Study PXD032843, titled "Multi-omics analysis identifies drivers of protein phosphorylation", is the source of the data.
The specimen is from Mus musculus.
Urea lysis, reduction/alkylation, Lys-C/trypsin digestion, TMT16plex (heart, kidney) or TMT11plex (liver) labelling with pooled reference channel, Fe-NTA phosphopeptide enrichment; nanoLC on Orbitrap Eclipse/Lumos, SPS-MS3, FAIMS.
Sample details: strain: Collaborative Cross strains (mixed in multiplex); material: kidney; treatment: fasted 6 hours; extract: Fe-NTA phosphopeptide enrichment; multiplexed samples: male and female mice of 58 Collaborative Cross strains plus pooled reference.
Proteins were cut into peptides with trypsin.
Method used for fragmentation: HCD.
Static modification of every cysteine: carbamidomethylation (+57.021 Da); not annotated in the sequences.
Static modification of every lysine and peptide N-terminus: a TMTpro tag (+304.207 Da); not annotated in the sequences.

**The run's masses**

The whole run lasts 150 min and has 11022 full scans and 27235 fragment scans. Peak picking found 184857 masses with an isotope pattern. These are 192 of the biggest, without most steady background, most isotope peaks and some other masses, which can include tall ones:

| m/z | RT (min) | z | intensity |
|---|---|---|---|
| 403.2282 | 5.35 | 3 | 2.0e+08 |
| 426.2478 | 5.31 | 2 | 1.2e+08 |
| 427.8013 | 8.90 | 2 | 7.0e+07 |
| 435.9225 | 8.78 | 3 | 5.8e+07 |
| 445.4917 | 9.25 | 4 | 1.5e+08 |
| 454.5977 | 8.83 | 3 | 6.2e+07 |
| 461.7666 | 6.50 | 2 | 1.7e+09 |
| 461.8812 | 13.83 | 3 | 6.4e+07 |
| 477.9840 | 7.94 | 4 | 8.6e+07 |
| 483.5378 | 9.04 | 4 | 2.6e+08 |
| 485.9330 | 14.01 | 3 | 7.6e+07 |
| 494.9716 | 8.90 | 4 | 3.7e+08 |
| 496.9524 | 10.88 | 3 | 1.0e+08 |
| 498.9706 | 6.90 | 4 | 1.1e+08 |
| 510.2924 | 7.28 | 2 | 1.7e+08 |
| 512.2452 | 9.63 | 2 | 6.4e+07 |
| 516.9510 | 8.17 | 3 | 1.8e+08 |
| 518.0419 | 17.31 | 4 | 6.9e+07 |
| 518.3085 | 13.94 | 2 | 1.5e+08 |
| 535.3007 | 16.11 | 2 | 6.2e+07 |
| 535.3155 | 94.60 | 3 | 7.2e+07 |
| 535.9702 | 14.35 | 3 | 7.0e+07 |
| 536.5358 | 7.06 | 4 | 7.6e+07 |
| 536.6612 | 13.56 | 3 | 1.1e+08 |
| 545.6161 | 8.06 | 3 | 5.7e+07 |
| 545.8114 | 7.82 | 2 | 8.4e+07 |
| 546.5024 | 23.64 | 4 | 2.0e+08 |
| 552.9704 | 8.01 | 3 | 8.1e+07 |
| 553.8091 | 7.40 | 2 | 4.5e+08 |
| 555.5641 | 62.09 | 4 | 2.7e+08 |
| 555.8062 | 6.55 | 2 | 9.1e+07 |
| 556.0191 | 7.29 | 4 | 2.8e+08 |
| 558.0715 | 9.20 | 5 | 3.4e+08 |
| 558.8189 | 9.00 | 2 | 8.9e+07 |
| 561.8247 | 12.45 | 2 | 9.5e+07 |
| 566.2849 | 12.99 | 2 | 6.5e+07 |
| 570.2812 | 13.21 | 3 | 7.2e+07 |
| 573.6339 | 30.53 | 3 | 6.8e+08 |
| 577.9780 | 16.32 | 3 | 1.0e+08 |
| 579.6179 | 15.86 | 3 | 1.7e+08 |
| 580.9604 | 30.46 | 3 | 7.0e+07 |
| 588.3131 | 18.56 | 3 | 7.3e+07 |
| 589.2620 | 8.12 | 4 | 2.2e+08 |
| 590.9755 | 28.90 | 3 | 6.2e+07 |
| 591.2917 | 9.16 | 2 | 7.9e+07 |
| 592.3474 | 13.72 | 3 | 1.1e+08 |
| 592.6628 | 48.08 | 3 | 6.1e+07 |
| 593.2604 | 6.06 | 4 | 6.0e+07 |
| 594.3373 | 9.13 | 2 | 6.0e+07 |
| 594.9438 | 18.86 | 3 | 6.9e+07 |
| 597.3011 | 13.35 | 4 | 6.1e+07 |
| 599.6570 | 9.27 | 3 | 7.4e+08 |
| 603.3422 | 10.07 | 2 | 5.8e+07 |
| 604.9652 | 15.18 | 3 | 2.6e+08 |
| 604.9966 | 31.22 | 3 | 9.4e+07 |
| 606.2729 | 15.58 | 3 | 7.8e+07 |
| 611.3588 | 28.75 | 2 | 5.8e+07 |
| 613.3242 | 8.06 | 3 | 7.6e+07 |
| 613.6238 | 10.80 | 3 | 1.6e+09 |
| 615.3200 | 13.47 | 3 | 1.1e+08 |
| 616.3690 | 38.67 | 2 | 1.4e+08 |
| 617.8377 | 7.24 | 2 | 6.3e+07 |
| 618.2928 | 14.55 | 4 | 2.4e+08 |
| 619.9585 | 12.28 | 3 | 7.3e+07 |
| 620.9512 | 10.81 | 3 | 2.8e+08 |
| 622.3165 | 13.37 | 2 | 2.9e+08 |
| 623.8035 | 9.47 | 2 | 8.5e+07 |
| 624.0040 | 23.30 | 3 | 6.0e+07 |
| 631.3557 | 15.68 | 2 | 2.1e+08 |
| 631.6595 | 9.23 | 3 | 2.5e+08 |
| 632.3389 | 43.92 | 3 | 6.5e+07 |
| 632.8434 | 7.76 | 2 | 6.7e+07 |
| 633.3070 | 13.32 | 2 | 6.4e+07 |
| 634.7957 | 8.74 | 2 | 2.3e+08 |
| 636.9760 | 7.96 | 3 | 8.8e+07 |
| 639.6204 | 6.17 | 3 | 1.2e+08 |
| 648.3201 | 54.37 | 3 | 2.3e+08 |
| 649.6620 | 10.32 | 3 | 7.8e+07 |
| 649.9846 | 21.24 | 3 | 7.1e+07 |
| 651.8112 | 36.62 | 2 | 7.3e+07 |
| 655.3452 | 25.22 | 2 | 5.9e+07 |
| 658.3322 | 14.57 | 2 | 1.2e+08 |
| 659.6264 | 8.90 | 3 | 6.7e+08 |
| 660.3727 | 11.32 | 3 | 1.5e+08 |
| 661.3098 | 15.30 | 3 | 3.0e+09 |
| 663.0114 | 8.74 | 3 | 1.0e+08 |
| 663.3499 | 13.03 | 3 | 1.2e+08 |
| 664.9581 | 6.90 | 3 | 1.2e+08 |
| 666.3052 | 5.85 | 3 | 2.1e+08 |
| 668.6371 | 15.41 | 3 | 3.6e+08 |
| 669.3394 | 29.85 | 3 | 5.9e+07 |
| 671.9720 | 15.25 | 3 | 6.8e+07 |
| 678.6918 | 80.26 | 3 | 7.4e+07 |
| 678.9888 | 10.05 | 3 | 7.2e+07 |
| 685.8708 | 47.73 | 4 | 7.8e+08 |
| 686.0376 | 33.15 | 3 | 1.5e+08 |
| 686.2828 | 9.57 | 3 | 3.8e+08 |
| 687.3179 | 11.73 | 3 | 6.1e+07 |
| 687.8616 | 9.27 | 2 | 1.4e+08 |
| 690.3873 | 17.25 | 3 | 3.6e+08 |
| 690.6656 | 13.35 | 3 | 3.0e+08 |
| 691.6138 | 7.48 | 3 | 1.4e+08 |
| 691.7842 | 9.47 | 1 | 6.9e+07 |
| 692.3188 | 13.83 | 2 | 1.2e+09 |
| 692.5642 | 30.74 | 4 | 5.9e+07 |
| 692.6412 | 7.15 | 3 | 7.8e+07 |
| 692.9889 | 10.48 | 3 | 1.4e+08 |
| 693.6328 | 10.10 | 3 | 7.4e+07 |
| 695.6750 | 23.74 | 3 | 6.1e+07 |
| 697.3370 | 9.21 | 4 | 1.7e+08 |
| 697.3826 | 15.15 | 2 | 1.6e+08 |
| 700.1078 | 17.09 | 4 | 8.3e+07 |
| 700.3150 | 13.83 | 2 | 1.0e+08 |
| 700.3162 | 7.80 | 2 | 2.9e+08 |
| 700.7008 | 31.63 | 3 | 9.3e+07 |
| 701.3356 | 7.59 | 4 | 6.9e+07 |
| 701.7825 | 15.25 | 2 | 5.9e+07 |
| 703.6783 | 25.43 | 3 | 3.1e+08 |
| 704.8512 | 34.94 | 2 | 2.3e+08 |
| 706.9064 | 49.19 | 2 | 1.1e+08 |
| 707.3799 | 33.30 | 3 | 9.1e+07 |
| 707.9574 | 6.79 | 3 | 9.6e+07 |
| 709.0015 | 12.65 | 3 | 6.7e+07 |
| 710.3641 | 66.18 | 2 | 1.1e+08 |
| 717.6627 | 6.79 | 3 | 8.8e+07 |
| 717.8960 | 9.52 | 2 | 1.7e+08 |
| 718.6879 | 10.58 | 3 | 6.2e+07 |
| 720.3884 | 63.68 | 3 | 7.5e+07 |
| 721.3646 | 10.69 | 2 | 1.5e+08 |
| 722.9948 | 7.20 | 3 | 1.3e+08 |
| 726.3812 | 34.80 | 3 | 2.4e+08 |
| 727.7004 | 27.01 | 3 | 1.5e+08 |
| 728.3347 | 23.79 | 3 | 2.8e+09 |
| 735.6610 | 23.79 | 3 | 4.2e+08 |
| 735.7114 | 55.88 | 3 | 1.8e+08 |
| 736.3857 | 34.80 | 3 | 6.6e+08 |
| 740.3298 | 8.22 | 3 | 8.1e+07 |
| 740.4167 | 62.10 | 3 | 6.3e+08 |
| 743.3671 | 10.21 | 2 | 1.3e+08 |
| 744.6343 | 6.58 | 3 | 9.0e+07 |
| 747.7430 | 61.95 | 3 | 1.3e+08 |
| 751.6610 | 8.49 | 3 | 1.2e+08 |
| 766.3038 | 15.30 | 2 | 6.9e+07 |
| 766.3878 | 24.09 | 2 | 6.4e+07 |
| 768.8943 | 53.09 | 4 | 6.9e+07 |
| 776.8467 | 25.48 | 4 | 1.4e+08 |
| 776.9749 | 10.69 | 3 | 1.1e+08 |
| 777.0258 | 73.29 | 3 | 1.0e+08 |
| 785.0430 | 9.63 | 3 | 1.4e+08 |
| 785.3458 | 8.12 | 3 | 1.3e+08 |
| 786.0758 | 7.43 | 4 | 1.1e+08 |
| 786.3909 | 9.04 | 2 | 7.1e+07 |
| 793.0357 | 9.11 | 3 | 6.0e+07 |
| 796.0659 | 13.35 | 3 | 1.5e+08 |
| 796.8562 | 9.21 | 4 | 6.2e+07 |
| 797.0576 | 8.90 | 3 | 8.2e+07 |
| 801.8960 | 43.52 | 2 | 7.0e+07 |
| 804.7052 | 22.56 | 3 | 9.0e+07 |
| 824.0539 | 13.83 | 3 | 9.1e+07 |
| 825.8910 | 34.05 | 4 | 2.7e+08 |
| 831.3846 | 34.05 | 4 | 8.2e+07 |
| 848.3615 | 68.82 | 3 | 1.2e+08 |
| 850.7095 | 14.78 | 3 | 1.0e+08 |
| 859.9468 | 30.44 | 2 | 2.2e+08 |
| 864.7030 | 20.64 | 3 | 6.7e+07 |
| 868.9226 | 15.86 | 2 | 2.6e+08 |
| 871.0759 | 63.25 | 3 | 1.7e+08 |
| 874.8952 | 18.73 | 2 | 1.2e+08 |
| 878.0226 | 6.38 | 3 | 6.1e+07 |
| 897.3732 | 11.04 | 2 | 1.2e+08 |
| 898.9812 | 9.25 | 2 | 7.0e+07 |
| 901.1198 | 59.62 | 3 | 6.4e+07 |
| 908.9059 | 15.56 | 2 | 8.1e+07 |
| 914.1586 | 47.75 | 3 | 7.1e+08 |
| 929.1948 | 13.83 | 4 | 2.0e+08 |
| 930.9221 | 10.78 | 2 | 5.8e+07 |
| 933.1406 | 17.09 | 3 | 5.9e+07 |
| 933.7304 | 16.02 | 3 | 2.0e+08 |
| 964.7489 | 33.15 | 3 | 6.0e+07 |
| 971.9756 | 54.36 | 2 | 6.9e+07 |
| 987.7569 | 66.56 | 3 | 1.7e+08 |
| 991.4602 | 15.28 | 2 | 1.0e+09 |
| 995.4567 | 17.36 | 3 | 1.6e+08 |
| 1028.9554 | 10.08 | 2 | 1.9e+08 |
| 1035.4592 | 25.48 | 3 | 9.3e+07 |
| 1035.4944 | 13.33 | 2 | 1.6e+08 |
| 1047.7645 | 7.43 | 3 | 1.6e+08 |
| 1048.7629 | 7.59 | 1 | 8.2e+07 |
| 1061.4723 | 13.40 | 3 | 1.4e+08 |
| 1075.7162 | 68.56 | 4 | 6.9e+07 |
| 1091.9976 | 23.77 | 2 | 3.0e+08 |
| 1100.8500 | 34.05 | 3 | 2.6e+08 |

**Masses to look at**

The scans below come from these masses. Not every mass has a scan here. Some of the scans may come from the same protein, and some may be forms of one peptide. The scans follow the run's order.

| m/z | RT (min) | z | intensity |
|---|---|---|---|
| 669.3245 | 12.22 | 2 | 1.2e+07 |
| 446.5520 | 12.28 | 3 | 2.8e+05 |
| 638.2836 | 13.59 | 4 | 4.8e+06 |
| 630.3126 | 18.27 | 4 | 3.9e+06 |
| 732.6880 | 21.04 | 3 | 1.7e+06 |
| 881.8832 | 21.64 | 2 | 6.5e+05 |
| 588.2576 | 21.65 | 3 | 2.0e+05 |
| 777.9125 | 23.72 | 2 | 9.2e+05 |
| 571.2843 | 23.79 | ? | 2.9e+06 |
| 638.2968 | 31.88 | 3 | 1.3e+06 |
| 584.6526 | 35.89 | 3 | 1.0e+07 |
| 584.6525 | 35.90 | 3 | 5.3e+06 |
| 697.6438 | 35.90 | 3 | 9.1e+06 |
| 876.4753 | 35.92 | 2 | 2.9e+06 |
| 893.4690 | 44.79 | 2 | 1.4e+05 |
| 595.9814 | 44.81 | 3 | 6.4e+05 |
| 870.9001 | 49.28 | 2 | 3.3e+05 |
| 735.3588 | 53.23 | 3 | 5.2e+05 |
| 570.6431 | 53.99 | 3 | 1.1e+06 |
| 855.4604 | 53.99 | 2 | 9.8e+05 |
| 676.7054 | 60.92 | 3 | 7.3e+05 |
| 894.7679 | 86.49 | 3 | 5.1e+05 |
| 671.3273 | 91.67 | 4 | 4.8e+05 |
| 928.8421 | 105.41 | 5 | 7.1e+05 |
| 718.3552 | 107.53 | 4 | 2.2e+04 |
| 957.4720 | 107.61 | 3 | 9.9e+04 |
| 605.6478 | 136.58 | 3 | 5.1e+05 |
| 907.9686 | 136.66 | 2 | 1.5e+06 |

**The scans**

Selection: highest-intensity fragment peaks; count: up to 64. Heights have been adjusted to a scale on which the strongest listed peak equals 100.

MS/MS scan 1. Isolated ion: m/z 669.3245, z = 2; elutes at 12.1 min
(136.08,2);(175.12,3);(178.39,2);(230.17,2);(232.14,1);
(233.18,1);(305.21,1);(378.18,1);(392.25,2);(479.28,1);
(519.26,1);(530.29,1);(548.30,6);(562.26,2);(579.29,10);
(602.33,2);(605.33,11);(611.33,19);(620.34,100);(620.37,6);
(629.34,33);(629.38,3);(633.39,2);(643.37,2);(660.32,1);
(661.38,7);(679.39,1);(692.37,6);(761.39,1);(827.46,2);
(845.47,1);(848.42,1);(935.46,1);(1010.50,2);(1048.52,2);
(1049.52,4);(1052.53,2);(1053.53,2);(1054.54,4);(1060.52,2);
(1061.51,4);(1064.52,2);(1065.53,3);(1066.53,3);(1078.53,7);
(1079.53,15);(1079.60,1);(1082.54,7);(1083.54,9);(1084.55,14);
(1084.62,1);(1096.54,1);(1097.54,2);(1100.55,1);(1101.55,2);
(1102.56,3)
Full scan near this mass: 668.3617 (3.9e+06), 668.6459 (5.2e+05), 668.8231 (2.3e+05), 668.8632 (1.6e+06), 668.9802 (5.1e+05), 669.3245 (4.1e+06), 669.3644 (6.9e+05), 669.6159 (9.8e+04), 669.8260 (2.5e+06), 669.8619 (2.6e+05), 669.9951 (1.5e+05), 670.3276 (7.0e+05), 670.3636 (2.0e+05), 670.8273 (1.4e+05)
Likeliest peptide: SSS[Phospho]LPSYGR, firm, 98%
Protein: Dematin (Dmtn, Q9WV69)
Peak identities: 136.08: imm(Y) | 175.12: y1+ | 232.14: y2+ | 305.21: whole tag | 378.18: y3-NH3+ | 392.25: b1+ | 479.28: b2+ | 548.30: b3-H3PO4+ | 562.26: y5-NH3+ | 579.29: y5+ | 620.34: precursor-H3PO4++ | 660.32: precursor-H2O++ | 661.38: b4-H3PO4+ | 692.37: y6+ | 761.39: y7-H3PO4+ | 845.47: b6-H3PO4+ | 848.42: y8-H3PO4+

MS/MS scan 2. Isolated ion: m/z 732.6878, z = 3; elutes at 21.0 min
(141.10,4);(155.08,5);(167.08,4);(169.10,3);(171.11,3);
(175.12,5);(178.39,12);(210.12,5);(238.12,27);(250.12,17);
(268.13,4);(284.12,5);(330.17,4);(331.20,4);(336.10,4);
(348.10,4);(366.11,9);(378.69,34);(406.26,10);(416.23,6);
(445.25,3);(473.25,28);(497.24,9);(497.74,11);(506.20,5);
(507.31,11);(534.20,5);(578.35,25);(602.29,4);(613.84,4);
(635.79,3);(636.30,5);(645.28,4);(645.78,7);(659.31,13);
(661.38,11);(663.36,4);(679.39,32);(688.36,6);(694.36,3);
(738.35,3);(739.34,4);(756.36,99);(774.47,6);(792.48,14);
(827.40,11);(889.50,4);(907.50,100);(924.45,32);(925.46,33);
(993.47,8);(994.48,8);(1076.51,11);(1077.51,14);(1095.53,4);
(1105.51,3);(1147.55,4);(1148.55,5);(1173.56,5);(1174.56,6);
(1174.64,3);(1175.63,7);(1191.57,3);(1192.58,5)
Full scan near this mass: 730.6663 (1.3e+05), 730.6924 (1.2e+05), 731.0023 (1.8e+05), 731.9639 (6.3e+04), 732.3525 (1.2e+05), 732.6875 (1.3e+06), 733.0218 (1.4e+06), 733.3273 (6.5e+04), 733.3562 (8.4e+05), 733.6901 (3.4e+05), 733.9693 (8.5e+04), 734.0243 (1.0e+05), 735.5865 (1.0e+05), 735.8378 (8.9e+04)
Likeliest peptide: TTATLDPTS[Phospho]PAPGEGPSGR, firm, 98%
Protein: Isoform 2 of TCF3 fusion partner homolog (Tfpt, Q3U1J1-2) (or a close relative)
Peak identities: 141.10: internal PA-CO | 155.08: internal PG | 169.10: internal PA | 175.12: y1+ | 284.12: internal PGE | 330.17: internal TLD | 336.10: internal S[Phospho]PA | 348.10: internal PTS[Phospho]-H2O | 366.11: internal PTS[Phospho] | 378.69: y8++ | 406.26: b1+ | 416.23: y4+ | 473.25: y5+ | 497.24: y11-H3PO4++ | 497.74: y11-H3PO4++ iso1 | 507.31: b2+ | 534.20: internal PTS[Phospho]PA | 578.35: b3+ | 602.29: y6+ | 645.28: y13++ | 659.31: y7+ | 661.38: b4-H2O+ | 679.39: b4+ | 738.35: y8-H2O+ | 739.34: y8-NH3+ | 756.36: y8+ | 774.47: b5-H2O+ | 792.48: b5+ | 827.40: y9+ | 889.50: b6-H2O+ | 907.50: b6+ | 924.45: y10+ | 925.46: y10+ iso1 | 993.47: y11-H3PO4+ | 994.48: y11-H3PO4+ iso1 | 1174.64: b9-H3PO4+ | 1191.57: y13-H3PO4+

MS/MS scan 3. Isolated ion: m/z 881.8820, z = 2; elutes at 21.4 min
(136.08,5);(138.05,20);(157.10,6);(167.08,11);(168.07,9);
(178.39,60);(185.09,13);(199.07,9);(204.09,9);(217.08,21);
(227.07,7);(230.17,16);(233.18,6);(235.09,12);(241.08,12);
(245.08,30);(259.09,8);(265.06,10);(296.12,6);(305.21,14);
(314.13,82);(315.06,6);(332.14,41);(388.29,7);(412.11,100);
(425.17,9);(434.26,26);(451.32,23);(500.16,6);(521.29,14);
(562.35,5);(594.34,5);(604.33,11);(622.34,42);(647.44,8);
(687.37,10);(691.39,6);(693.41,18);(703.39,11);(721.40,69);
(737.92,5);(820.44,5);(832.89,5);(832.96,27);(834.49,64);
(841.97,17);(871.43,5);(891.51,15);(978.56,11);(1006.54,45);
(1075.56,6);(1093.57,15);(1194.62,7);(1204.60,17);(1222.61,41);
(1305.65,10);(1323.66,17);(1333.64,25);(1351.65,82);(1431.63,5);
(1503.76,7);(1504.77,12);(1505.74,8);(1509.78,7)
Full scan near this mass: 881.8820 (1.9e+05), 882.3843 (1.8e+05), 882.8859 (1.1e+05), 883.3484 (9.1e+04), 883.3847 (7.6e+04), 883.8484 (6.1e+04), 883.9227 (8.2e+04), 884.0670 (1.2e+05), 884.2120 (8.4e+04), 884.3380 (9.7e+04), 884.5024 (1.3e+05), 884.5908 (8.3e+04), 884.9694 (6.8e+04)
Likeliest peptide: ESTVLGDSEEPS[Phospho]E, firm, 99%
Protein: Rab proteins geranylgeranyltransferase component A 1 (Chm, Q9QXG2)
Peak identities: 217.08: y2-H3PO4+ | 241.08: internal EE-H2O | 259.09: internal EE | 265.06: internal PS[Phospho] | 305.21: whole tag | 314.13: y3-H3PO4+ | 315.06: y2+ | 412.11: y3+ | 434.26: b1+ | 521.29: b2+ | 594.34: a3+ | 604.33: b3-H2O+ | 622.34: b3+ | 693.41: a4+ | 703.39: b4-H2O+ | 721.40: b4+ | 832.89: precursor-H3PO4++ | 834.49: b5+ | 891.51: b6+ | 1006.54: b7+ | 1075.56: b8-H2O+ | 1093.57: b8+ | 1194.62: a9+ | 1204.60: b9-H2O+ | 1222.61: b9+ | 1323.66: a10+ | 1333.64: b10-H2O+ | 1351.65: b10+

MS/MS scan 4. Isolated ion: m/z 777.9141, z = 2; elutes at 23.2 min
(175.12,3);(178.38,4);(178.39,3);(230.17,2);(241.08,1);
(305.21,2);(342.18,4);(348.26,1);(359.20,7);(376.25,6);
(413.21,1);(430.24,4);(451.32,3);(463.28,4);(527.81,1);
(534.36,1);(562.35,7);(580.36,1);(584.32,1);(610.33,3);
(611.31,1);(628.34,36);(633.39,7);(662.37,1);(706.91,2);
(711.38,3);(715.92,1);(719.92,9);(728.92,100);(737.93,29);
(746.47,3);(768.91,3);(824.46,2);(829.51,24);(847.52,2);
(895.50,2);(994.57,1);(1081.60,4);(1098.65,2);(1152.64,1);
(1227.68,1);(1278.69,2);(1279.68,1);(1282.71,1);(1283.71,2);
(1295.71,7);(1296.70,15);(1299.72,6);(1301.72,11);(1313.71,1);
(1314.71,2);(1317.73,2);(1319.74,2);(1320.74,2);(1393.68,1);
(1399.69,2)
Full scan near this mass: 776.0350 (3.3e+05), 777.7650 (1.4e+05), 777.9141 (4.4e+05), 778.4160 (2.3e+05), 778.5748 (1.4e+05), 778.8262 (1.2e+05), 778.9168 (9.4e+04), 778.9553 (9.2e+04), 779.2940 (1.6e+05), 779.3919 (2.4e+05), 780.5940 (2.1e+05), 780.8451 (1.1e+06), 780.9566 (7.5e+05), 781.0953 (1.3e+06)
Likeliest peptide: ASVALT[Phospho]PTAPSR, firm, 99%
Protein: Protein ITPRID2 (Itprid2, Q922B9)
Peak identities: 175.12: y1+ | 305.21: whole tag | 342.18: y3-NH3+ | 348.26: a1+ | 359.20: y3+ | 376.25: b1+ | 413.21: y4-NH3+ | 430.24: y4+ | 463.28: b2+ | 534.36: a3+ | 562.35: b3+ | 610.33: y6-H2O+ | 611.31: y6-NH3+ | 628.34: y6+ | 633.39: b4+ | 711.38: y7-H3PO4+ | 728.92: precursor-H3PO4++ | 746.47: b5+ | 768.91: precursor-H2O++ | 824.46: y8-H3PO4+ | 829.51: b6-H3PO4+ | 895.50: y9-H3PO4+ | 994.57: y10-H3PO4+ | 1081.60: y11-H3PO4+ | 1098.65: b9-H3PO4+

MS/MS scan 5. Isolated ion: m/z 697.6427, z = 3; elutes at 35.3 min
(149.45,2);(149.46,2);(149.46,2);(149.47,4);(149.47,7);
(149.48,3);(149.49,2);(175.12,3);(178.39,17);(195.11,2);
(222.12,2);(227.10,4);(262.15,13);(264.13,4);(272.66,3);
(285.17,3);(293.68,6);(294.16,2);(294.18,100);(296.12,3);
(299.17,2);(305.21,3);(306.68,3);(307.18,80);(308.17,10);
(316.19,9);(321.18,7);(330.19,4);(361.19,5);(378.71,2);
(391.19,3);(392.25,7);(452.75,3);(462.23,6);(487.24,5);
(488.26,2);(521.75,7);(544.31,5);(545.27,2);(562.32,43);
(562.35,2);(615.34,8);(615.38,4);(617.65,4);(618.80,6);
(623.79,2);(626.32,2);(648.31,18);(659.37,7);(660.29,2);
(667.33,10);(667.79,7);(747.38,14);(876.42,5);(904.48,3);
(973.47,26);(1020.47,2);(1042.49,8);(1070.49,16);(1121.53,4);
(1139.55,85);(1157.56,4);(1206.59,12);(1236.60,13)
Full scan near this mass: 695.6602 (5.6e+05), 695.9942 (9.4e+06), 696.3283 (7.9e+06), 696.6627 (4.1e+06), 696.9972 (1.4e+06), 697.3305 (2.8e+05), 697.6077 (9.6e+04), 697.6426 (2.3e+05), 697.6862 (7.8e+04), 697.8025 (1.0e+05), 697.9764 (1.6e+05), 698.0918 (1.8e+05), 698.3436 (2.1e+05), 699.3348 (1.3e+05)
Likeliest peptide: STS[Phospho]PPPS[Phospho]PEVWAESR, fair, 80%; else ST[Phospho]SPPPS[Phospho]PEVWAESR, speculative, 15%
Protein: Dematin (Dmtn, Q9WV69)
Peak identities (top candidate): 175.12: y1+ | 195.11: internal PP | 227.10: internal PE | 262.15: y2+ | 305.21: whole tag | 391.19: y3+ | 392.25: b1+ | 462.23: y4+ | 487.24: y8++ | 521.75: y9-H3PO4++ | 562.32: b3-H3PO4+ | 618.80: y11-H3PO4++ | 648.31: y5+ | 659.37: b4-H3PO4+ | 660.29: b3+ | 667.33: y12-H3PO4++ | 667.79: y11++ | 747.38: y6+ | 876.42: y7+ | 973.47: y8+ | 1020.47: b7-H3PO4+ | 1042.49: y9-H3PO4+ | 1139.55: y10-H3PO4+ | 1236.60: y11-H3PO4+

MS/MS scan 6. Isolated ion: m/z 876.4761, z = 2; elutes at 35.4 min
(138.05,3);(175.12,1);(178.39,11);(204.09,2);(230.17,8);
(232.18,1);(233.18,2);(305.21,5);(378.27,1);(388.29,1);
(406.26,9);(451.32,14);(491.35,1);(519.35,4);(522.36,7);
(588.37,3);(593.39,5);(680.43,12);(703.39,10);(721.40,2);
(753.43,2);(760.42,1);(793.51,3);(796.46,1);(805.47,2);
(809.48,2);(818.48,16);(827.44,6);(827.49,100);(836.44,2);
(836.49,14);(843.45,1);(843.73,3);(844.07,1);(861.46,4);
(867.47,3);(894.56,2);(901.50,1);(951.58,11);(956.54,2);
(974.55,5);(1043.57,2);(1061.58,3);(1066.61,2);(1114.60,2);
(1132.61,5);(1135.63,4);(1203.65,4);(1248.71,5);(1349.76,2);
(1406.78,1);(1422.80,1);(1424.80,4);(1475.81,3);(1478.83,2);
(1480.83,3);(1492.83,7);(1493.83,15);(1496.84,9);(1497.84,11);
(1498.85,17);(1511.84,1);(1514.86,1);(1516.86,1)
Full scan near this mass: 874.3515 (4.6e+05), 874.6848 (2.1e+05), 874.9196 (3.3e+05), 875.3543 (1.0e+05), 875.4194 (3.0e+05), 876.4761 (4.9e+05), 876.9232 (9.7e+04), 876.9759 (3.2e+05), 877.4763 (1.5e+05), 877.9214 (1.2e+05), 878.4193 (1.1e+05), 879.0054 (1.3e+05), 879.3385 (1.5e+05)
Likeliest peptide: TIS[Phospho]DGTISAAK, firm, 99%
Protein: Formin-binding protein 1-like (Fnbp1l, Q8K012)
Peak identities: 305.21: whole tag | 378.27: a1+ | 406.26: b1+ | 451.32: y1+ | 491.35: a2+ | 519.35: b2+ | 522.36: y2+ | 588.37: b3-H3PO4+ | 593.39: y3+ | 680.43: y4+ | 703.39: b4-H3PO4+ | 760.42: b5-H3PO4+ | 793.51: y5+ | 827.49: precursor-H3PO4++ | 861.46: b6-H3PO4+ | 867.47: precursor-H2O++ | 894.56: y6+ | 951.58: y7+ | 974.55: b7-H3PO4+ | 1061.58: b8-H3PO4+ | 1066.61: y8+ | 1132.61: b9-H3PO4+ | 1135.63: y9-H3PO4+ | 1203.65: b10-H3PO4+ | 1248.71: y10-H3PO4+

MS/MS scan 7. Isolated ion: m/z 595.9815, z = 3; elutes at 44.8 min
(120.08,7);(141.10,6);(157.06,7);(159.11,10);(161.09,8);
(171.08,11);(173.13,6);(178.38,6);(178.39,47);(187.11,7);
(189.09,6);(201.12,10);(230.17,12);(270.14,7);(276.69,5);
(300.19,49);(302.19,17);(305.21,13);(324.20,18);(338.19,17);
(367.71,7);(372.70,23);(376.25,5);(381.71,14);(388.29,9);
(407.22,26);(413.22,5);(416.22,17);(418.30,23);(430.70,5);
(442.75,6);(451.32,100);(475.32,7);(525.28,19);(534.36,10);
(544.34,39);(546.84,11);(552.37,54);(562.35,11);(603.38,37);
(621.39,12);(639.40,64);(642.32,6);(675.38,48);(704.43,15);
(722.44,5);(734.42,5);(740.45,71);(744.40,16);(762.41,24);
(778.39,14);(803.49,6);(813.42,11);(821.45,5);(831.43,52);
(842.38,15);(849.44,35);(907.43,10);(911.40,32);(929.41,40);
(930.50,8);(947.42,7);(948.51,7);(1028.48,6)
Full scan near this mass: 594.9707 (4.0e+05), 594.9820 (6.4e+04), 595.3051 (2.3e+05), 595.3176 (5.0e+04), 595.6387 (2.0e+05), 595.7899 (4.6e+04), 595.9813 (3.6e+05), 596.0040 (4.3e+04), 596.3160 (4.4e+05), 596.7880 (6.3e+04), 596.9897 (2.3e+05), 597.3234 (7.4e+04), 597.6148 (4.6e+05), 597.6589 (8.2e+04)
Likeliest peptide: IGS[Phospho]MSSVTSTK, firm, 99%
Protein: Protein ITPRID2 (Itprid2, Q922B9)
Peak identities: 159.11: internal SV-CO | 161.09: internal TS-CO | 171.08: internal TS-H2O | 173.13: internal VT-CO | 187.11: internal SV | 189.09: internal TS | 201.12: internal VT | 276.69: y2++ | 305.21: whole tag | 418.30: b1+ | 451.32: y1+ | 475.32: b2+ | 534.36: y2-H2O+ | 544.34: b3-H3PO4+ | 552.37: y2+ | 621.39: y3-H2O+ | 639.40: y3+ | 642.32: b3+ | 675.38: b4-H3PO4+ | 722.44: y4-H2O+ | 740.45: y4+ | 762.41: b5-H3PO4+ | 842.38: b5-H2O+ | 849.44: b6-H3PO4+ | 929.41: b6-H2O+ | 947.42: b6+ | 948.51: b7-H3PO4+ | 1028.48: b7-H2O+

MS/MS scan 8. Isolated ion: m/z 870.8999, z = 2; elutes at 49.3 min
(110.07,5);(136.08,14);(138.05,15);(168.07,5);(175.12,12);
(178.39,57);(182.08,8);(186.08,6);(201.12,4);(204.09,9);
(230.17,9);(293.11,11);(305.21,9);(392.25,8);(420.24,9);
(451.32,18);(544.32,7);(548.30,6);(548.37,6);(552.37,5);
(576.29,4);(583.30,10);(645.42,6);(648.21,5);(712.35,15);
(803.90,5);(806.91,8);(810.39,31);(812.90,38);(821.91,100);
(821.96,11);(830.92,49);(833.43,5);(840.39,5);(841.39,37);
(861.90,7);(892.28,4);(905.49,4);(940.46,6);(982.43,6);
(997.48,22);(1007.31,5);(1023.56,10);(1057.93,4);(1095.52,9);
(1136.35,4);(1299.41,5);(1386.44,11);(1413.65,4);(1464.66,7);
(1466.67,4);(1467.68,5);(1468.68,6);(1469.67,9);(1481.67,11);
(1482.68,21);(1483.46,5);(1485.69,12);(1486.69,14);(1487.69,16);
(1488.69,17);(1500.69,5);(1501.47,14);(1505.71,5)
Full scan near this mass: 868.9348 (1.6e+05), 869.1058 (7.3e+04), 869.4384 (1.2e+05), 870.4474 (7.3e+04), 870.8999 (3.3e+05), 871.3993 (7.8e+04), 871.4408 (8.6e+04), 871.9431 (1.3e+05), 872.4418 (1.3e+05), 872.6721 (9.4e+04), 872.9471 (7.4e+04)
Likeliest peptide: SSS[Phospho]LGDFSWSQR, tentative, 55%; else SS[Phospho]SLGDFSWSQR, tentative, 40%
Protein: Cytohesin-interacting protein (Cytip, Q91VY6)
Peak identities (top candidate): 175.12: y1+ | 305.21: whole tag | 392.25: b1+ | 548.30: b3-H3PO4+ | 576.29: y4+ | 810.39: y6+ | 821.91: precursor-H3PO4++ | 833.43: b6-H3PO4+ | 861.90: precursor-H2O++ | 982.43: y8+ | 1095.52: y9+

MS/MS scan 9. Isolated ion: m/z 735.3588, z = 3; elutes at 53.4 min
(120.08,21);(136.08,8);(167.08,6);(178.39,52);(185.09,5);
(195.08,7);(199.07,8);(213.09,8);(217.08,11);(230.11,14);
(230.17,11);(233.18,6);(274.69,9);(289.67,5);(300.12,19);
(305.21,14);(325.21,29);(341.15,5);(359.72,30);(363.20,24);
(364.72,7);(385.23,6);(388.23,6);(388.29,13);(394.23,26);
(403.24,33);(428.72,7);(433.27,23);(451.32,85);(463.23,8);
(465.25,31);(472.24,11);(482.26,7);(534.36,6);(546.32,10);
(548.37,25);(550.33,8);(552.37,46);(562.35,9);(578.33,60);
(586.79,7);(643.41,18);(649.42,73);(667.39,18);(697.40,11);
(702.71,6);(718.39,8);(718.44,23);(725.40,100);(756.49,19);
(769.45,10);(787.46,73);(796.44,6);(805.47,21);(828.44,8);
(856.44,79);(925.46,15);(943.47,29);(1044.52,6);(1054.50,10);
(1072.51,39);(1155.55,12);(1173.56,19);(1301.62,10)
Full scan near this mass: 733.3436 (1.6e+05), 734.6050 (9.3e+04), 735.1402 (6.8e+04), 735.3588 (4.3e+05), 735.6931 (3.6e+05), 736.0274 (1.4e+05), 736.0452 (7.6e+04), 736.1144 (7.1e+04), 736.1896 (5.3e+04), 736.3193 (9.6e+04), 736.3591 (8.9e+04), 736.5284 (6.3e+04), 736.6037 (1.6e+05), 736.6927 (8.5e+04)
Likeliest peptide: CIFMSETQSS[Phospho]PTK, firm, 98%
Protein: E3 SUMO-protein ligase PIAS2 (Pias2, Q8C5D8)
Peak identities: 120.08: imm(F) | 199.07: internal SE-H2O | 217.08: internal SE | 230.11: internal TQ | 305.21: whole tag | 325.21: y3++ | 359.72: y4-H3PO4++ | 403.24: y5-H3PO4++ | 451.32: y1+ | 465.25: b1+ | 534.36: y2-H2O+ | 550.33: a2+ | 552.37: y2+ | 578.33: b2+ | 649.42: y3+ | 697.40: a3+ | 718.44: y4-H3PO4+ | 725.40: b3+ | 805.47: y5-H3PO4+ | 828.44: a4+ | 856.44: b4+ | 925.46: b5-H2O+ | 943.47: b5+ | 1044.52: a6+ | 1054.50: b6-H2O+ | 1072.51: b6+ | 1155.55: b7-H2O+ | 1173.56: b7+ | 1301.62: b8+

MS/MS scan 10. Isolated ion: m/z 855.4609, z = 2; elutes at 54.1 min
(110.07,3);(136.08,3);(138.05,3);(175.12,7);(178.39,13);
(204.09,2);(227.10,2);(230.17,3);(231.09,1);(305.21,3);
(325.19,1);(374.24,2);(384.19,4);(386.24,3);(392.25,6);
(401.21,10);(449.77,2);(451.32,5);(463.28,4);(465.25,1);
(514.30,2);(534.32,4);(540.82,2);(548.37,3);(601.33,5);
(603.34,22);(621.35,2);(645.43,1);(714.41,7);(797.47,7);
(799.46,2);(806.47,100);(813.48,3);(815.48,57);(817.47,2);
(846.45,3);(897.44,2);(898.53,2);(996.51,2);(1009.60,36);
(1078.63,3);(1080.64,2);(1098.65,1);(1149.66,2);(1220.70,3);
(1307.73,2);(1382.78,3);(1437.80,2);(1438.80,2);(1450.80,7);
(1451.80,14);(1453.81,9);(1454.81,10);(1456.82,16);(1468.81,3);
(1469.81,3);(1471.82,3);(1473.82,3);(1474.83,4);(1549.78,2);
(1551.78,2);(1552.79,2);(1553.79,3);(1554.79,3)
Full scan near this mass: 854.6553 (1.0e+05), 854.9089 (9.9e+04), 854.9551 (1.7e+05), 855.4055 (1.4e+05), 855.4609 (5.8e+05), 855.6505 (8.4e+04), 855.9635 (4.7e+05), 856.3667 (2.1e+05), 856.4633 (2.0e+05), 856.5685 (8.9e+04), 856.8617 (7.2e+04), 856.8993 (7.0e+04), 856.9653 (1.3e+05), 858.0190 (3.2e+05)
Likeliest peptide: SAAS[Phospho]PVVISIPER, firm, 99%
Protein: Protein SON (Son, Q9QX47)
Peak identities: 175.12: y1+ | 227.10: internal PE | 305.21: whole tag | 384.19: y3-NH3+ | 392.25: b1+ | 401.21: y3+ | 463.28: b2+ | 514.30: y4+ | 534.32: b3+ | 601.33: y5+ | 603.34: b4-H3PO4+ | 714.41: y6+ | 799.46: b6-H3PO4+ | 806.47: precursor-H3PO4++ | 813.48: y7+ | 846.45: precursor-H2O++ | 897.44: b6+ | 898.53: b7-H3PO4+ | 996.51: b7+ | 1009.60: y9+ | 1078.63: y10-H3PO4+ | 1098.65: b9-H3PO4+ | 1149.66: y11-H3PO4+ | 1220.70: y12-H3PO4+

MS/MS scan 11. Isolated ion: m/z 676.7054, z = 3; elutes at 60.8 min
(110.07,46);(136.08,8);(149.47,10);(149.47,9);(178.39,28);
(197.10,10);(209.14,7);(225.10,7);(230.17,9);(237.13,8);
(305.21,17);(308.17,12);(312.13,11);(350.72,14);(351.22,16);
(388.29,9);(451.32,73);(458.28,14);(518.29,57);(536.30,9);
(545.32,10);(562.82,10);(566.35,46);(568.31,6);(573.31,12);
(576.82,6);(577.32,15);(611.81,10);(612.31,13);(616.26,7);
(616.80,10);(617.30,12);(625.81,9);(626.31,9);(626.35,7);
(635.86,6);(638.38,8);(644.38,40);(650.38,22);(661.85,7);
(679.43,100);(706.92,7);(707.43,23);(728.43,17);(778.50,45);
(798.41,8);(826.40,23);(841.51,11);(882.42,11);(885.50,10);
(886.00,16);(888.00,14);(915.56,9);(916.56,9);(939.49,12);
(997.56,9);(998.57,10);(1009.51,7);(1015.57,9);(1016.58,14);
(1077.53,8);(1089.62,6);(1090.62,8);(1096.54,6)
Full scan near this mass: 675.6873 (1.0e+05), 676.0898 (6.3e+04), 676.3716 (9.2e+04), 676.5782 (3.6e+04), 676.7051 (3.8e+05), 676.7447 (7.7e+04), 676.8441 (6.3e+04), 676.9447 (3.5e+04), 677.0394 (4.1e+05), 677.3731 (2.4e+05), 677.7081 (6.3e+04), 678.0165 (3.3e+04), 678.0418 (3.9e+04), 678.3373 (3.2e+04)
Likeliest peptide: SGS[Phospho]PLLSSHVLDK, good, 85%; else S[Phospho]GSPLLSSHVLDK, speculative, 15%
Protein: Myb/SANT-like DNA-binding domain-containing protein 3 (Msantd3, Q9CR78)
Peak identities (top candidate): 110.07: imm(H) | 197.10: internal SH-CO | 209.14: internal HV-CO | 225.10: internal SH | 237.13: internal HV | 305.21: whole tag | 312.13: internal SSH | 451.32: y1+ | 458.28: y5++ | 518.29: b3-H3PO4+ | 545.32: y7++ | 566.35: y2+ | 576.82: b9-H3PO4++ | 616.26: b3+ | 616.80: b9-H2O++ | 617.30: b9-H2O++ iso1 | 625.81: b9++ | 626.31: b9++ iso1 | 626.35: b10-H3PO4++ | 679.43: y3+ | 706.92: y10++ | 728.43: b5-H3PO4+ | 778.50: y4+ | 798.41: a5+ | 826.40: b5+ | 841.51: b6-H3PO4+ | 915.56: y5+ | 916.56: y5+ iso1 | 939.49: b6+ | 1015.57: b8-H3PO4+ | 1089.62: y7+ | 1090.62: y7+ iso1

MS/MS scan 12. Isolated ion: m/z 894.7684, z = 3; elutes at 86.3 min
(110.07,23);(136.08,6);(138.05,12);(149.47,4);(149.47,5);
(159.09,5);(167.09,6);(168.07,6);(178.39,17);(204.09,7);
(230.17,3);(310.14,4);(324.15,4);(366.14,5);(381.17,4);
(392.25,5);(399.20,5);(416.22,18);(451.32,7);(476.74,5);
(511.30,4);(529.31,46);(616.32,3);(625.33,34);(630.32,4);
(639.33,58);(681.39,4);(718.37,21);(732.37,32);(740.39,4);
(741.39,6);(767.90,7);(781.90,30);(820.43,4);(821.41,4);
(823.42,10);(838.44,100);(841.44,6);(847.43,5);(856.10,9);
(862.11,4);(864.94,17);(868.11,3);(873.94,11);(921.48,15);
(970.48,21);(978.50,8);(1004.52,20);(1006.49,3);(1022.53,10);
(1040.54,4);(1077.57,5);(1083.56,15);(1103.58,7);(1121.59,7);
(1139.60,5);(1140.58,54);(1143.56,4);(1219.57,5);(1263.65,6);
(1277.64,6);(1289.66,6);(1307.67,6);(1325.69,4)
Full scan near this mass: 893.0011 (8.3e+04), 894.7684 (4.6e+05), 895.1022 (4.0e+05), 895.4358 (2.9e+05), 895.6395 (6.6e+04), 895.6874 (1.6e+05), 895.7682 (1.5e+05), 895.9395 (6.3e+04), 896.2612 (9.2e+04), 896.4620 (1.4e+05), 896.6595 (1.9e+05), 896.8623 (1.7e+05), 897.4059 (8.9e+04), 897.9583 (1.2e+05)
Likeliest peptide: SFGSGTELGHWVTT[Phospho]PPDIPGSR, firm, 98%
Protein: Mitochondrial outer membrane protein SLC25A46 (Slc25a46, Q9CQS4)
Peak identities: 110.07: imm(H) | 159.09: imm(W) | 310.14: internal PPD | 324.15: internal HW | 381.17: internal GHW | 392.25: b1+ | 399.20: y4-NH3+ | 416.22: y4+ | 529.31: y5+ | 630.32: b10-H2O++ | 639.33: b10++ | 732.37: b11++ | 740.39: b5+ | 741.39: y7+ | 781.90: b12++ | 820.43: y8-H2O+ | 821.41: y8-NH3+ | 823.42: b6-H2O+ | 838.44: y8+ | 841.44: b6+ | 862.11: precursor-H3PO4+++ | 873.94: b14-H3PO4++ | 921.48: y9-H3PO4+ | 970.48: b7+ | 1022.53: y10-H3PO4+ | 1083.56: b8+ | 1121.59: y11-H3PO4+ | 1140.58: b9+ | 1219.57: y11+ | 1277.64: b10+ | 1307.67: y12-H3PO4+

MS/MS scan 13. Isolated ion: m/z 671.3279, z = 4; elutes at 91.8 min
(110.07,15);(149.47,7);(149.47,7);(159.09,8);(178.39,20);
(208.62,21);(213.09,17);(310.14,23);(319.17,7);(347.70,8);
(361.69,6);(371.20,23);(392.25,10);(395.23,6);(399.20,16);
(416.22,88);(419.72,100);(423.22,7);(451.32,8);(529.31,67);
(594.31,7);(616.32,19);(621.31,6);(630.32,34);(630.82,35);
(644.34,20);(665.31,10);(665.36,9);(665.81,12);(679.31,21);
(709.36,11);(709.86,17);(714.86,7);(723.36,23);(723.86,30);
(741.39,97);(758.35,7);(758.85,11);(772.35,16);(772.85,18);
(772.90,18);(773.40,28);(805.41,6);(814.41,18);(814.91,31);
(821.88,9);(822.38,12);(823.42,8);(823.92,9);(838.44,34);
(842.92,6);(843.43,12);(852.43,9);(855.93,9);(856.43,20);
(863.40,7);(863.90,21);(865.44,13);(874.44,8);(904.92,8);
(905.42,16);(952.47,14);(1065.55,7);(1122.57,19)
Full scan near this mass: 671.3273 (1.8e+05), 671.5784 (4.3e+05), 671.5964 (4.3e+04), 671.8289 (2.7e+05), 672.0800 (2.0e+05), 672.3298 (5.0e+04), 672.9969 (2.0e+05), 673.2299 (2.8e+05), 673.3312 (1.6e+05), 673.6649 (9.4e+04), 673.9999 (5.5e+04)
Same neutral mass as scan 12, at another charge, but 6 min later. A modification may sit on another residue here, which would move the fragments between the two sites. Recurring here: that scan's b1+, y4+, y5+, y7+ and y8+.
Likeliest peptide: SFGS[Phospho]GTELGHWVTTPPDIPGSR, fair, 65%; else S[Phospho]FGSGTELGHWVTTPPDIPGSR, speculative, 25%; else SFGSGT[Phospho]ELGHWVTTPPDIPGSR, speculative, 5%
Protein: Mitochondrial outer membrane protein SLC25A46 (Slc25a46, Q9CQS4)
Peak identities (top candidate): 110.07: imm(H) | 159.09: imm(W) | 208.62: y4++ | 213.09: internal PD | 310.14: internal PPD | 319.17: y3+ | 371.20: y7++ | 392.25: b1+ | 399.20: y4-NH3+ | 416.22: y4+ | 419.72: y8++ | 423.22: internal PPDI | 529.31: y5+ | 630.32: b10-H3PO4++ | 630.82: b10-H3PO4++ iso1 | 644.34: y6+ | 665.36: b4-H3PO4+ | 679.31: b10++ | 741.39: y7+ | 772.35: b11++ | 772.85: b11++ iso1 | 772.90: b12-H3PO4++ | 773.40: b12-H3PO4++ iso1 | 821.88: b12++ | 822.38: b12++ iso1 | 823.42: b6-H3PO4+ | 838.44: y8+ | 863.40: b13-H2O++ | 952.47: b7-H3PO4+ | 1065.55: b8-H3PO4+ | 1122.57: b9-H3PO4+

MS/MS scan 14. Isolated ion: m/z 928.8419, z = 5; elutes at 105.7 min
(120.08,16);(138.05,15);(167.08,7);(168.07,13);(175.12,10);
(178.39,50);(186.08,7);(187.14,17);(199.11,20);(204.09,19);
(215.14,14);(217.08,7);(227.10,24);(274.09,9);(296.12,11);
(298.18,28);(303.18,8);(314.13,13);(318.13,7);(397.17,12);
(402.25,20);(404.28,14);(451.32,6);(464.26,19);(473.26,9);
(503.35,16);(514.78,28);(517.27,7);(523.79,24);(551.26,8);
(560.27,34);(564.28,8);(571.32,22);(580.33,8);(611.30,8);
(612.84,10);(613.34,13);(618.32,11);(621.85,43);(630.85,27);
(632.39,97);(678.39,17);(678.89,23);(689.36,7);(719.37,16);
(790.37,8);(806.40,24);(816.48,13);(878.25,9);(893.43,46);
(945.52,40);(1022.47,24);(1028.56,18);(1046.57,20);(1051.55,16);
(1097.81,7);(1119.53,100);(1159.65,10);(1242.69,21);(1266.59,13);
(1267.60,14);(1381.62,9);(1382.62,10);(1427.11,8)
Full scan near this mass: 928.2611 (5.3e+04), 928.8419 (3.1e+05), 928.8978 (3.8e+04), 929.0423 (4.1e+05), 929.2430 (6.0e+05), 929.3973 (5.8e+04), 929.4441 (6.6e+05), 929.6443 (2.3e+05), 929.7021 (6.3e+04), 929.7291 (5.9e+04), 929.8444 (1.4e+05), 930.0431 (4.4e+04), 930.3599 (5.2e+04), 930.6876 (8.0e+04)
Likeliest peptide: VVEPSETLTIVSETPTEVHPEPS[Phospho]PSTMDFPESSTTDVQR, tentative, 45%; else VVEPSETLTIVSET[Phospho]PTEVHPEPSPSTMDFPESSTTDVQR, speculative, 15%; else VVEPSETLTIVSETPTEVHPEPSPS[Phospho]TMDFPESSTTDVQR, speculative, 15%; else VVEPSETLTIVS[Phospho]ETPTEVHPEPSPSTMDFPESSTTDVQR, speculative, 10%
Protein: Protein SON (Son, Q9QX47), if the peptide is right
Peak identities (top candidate): 120.08: imm(F) | 175.12: y1+ | 187.14: internal TL-CO | 199.11: internal TP | 215.14: internal TL | 217.08: internal SE | 227.10: internal EP | 296.12: internal EPS-H2O | 303.18: y2+ | 314.13: internal EPS | 318.13: internal SET | 402.25: y3+ | 404.28: b1+ | 503.35: b2+ | 517.27: y4+ | 551.26: y10-H2O++ | 560.27: y10++ | 564.28: internal PTEVH | 618.32: y5+ | 632.39: b3+ | 719.37: y6+ | 806.40: y7+ | 816.48: b5+ | 893.43: y8+ | 945.52: b6+ | 1022.47: y9+ | 1028.56: b7-H2O+ | 1046.57: b7+ | 1119.53: y10+ | 1159.65: b8+ | 1242.69: b9-H2O+ | 1266.59: y11+ | 1267.60: y11+ iso1 | 1381.62: y12+ | 1382.62: y12+ iso1

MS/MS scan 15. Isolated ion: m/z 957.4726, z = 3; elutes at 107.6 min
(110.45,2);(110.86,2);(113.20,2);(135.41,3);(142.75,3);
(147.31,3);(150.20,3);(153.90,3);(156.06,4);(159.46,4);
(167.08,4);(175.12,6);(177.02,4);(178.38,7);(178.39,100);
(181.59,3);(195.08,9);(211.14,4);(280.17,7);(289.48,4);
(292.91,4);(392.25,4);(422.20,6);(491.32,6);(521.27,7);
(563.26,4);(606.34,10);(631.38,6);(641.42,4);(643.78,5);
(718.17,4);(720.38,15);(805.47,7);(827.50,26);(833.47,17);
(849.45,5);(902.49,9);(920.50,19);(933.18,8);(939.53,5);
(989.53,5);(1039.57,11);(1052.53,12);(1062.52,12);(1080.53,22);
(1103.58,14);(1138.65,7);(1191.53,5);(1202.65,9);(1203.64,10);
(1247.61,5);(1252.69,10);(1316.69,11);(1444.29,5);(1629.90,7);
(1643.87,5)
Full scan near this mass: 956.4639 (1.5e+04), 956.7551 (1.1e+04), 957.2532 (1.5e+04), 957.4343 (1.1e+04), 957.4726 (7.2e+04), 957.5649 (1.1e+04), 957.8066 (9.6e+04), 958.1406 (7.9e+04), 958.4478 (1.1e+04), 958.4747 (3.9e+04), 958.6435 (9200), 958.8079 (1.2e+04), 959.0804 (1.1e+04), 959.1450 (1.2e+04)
Likeliest peptide: SVDNLSCPS[Phospho]PLNVM[Oxidation]EPVTELIR, firm, 99%
Protein: Protein ITPRID2 (Itprid2, Q922B9)
Peak identities: 175.12: y1+ | 392.25: b1+ | 491.32: b2+ | 606.34: b3+ | 631.38: y5+ | 720.38: b4+ | 805.47: a5+ | 827.50: y7+ | 833.47: b5+ | 902.49: b6-H2O+ | 920.50: b6+ | 1039.57: y9-CH4SO+ | 1052.53: a7+ | 1062.52: b7-H2O+ | 1080.53: b7+ | 1103.58: y9+ | 1138.65: y10-CH4SO+ | 1202.65: y10+ | 1203.64: y10+ iso1 | 1252.69: y11-CH4SO+ | 1316.69: y11+

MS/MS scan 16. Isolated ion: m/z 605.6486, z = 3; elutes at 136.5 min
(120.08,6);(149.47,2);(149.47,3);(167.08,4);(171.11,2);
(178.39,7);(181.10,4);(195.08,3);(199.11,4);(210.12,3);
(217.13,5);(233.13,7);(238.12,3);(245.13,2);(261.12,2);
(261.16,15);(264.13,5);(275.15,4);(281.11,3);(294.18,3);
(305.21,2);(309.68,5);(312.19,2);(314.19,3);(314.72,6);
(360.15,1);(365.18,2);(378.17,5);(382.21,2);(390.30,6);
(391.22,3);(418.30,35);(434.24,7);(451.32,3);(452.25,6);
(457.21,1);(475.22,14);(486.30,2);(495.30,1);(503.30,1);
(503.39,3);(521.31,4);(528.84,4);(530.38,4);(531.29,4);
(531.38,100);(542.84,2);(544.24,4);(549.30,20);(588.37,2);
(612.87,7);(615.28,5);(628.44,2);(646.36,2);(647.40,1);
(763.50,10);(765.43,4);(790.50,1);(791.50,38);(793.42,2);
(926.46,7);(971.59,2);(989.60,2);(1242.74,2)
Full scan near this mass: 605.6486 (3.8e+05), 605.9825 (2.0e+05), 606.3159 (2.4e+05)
Likeliest peptide: LLPYPTLAS[Phospho]PPFD, firm, 98%
Protein: Isoform 2 of TCF3 fusion partner homolog (Tfpt, Q3U1J1-2) (or a close relative)
Peak identities: 120.08: imm(F) | 171.11: internal PT-CO | 181.10: internal PT-H2O | 199.11: internal PT | 217.13: internal PF-CO | 233.13: internal PY-CO | 245.13: internal PF | 261.12: internal PY | 281.11: y2+ | 294.18: internal PTL-H2O | 305.21: whole tag | 312.19: internal PTL | 360.15: y3-H2O+ | 378.17: y3+ | 390.30: a1+ | 418.30: b1+ | 457.21: y4-H2O+ | 475.22: y4+ | 503.39: a2+ | 531.38: b2+ | 544.24: y5-H3PO4+ | 615.28: y6-H3PO4+ | 628.44: b3+ | 763.50: a4+ | 791.50: b4+ | 926.46: y9-H3PO4+ | 971.59: b6-H2O+ | 989.60: b6+ | 1242.74: b9-H3PO4+

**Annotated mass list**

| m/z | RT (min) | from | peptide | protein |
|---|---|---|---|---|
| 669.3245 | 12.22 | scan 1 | SSS[Phospho]LPSYGR | Dmtn |
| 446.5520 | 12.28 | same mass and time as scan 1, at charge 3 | SSS[Phospho]LPSYGR | Dmtn |
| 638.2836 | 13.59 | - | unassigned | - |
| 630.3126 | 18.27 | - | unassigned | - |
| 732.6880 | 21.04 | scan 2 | TTATLDPTS[Phospho]PAPGEGPSGR | Tfpt (or a close relative) |
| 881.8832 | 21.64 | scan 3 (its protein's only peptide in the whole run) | ESTVLGDSEEPS[Phospho]E | Chm (rests on one peptide) |
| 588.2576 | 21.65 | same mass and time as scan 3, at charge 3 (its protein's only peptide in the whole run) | ESTVLGDSEEPS[Phospho]E | Chm (rests on one peptide) |
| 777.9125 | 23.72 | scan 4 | ASVALT[Phospho]PTAPSR | Itprid2 |
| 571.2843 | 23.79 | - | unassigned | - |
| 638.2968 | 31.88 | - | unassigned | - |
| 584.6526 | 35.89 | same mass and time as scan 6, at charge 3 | TIS[Phospho]DGTISAAK | Fnbp1l |
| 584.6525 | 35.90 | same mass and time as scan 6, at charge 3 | TIS[Phospho]DGTISAAK | Fnbp1l |
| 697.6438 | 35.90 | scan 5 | STS[Phospho]PPPS[Phospho]PEVWAESR (site uncertain) | Dmtn |
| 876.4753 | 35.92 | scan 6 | TIS[Phospho]DGTISAAK | Fnbp1l |
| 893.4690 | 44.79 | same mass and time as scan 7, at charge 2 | IGS[Phospho]MSSVTSTK | Itprid2 |
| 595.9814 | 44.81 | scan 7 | IGS[Phospho]MSSVTSTK | Itprid2 |
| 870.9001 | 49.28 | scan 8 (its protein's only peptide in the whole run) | SSS[Phospho]LGDFSWSQR (site uncertain) | Cytip (rests on one peptide) |
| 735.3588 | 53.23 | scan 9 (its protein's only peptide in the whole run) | CIFMSETQSS[Phospho]PTK | Pias2 (rests on one peptide) |
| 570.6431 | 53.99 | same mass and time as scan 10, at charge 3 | SAAS[Phospho]PVVISIPER | Son |
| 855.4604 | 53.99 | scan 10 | SAAS[Phospho]PVVISIPER | Son |
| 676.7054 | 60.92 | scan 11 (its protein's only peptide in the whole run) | SGS[Phospho]PLLSSHVLDK (site uncertain) | Msantd3 (rests on one peptide) |
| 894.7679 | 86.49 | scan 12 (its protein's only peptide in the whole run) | SFGSGTELGHWVTT[Phospho]PPDIPGSR | Slc25a46 (rests on one peptide) |
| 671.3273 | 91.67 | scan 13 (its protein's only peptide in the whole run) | SFGS[Phospho]GTELGHWVTTPPDIPGSR (site uncertain) | Slc25a46 (rests on one peptide) |
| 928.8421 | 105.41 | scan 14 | VVEPSETLTIVSETPTEVHPEPS[Phospho]PSTMDFPESSTTDVQR (only a guess) | Son, if the peptide is right |
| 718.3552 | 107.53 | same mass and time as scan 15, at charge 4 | SVDNLSCPS[Phospho]PLNVM[Oxidation]EPVTELIR | Itprid2 |
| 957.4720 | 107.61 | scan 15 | SVDNLSCPS[Phospho]PLNVM[Oxidation]EPVTELIR | Itprid2 |
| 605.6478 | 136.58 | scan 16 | LLPYPTLAS[Phospho]PPFD | Tfpt (or a close relative) |
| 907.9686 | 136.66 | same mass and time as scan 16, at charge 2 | LLPYPTLAS[Phospho]PPFD | Tfpt (or a close relative) |

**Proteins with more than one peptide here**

- Scans 1 and 5: 2 peptides of Dematin (Dmtn, Q9WV69). These scans cover residues 90-104 and 287-295 of its 405 residues.
- Scans 2 and 16: 2 peptides of Isoform 2 of TCF3 fusion partner homolog (Tfpt, Q3U1J1-2). These scans cover residues 172-190 and 237-249 of its 249 residues. Each could also come from a close relative.
- Scans 4, 7 and 15: 3 peptides of Protein ITPRID2 (Itprid2, Q922B9). These scans cover residues 266-276, 1051-1072 and 1144-1155 of its 1252 residues.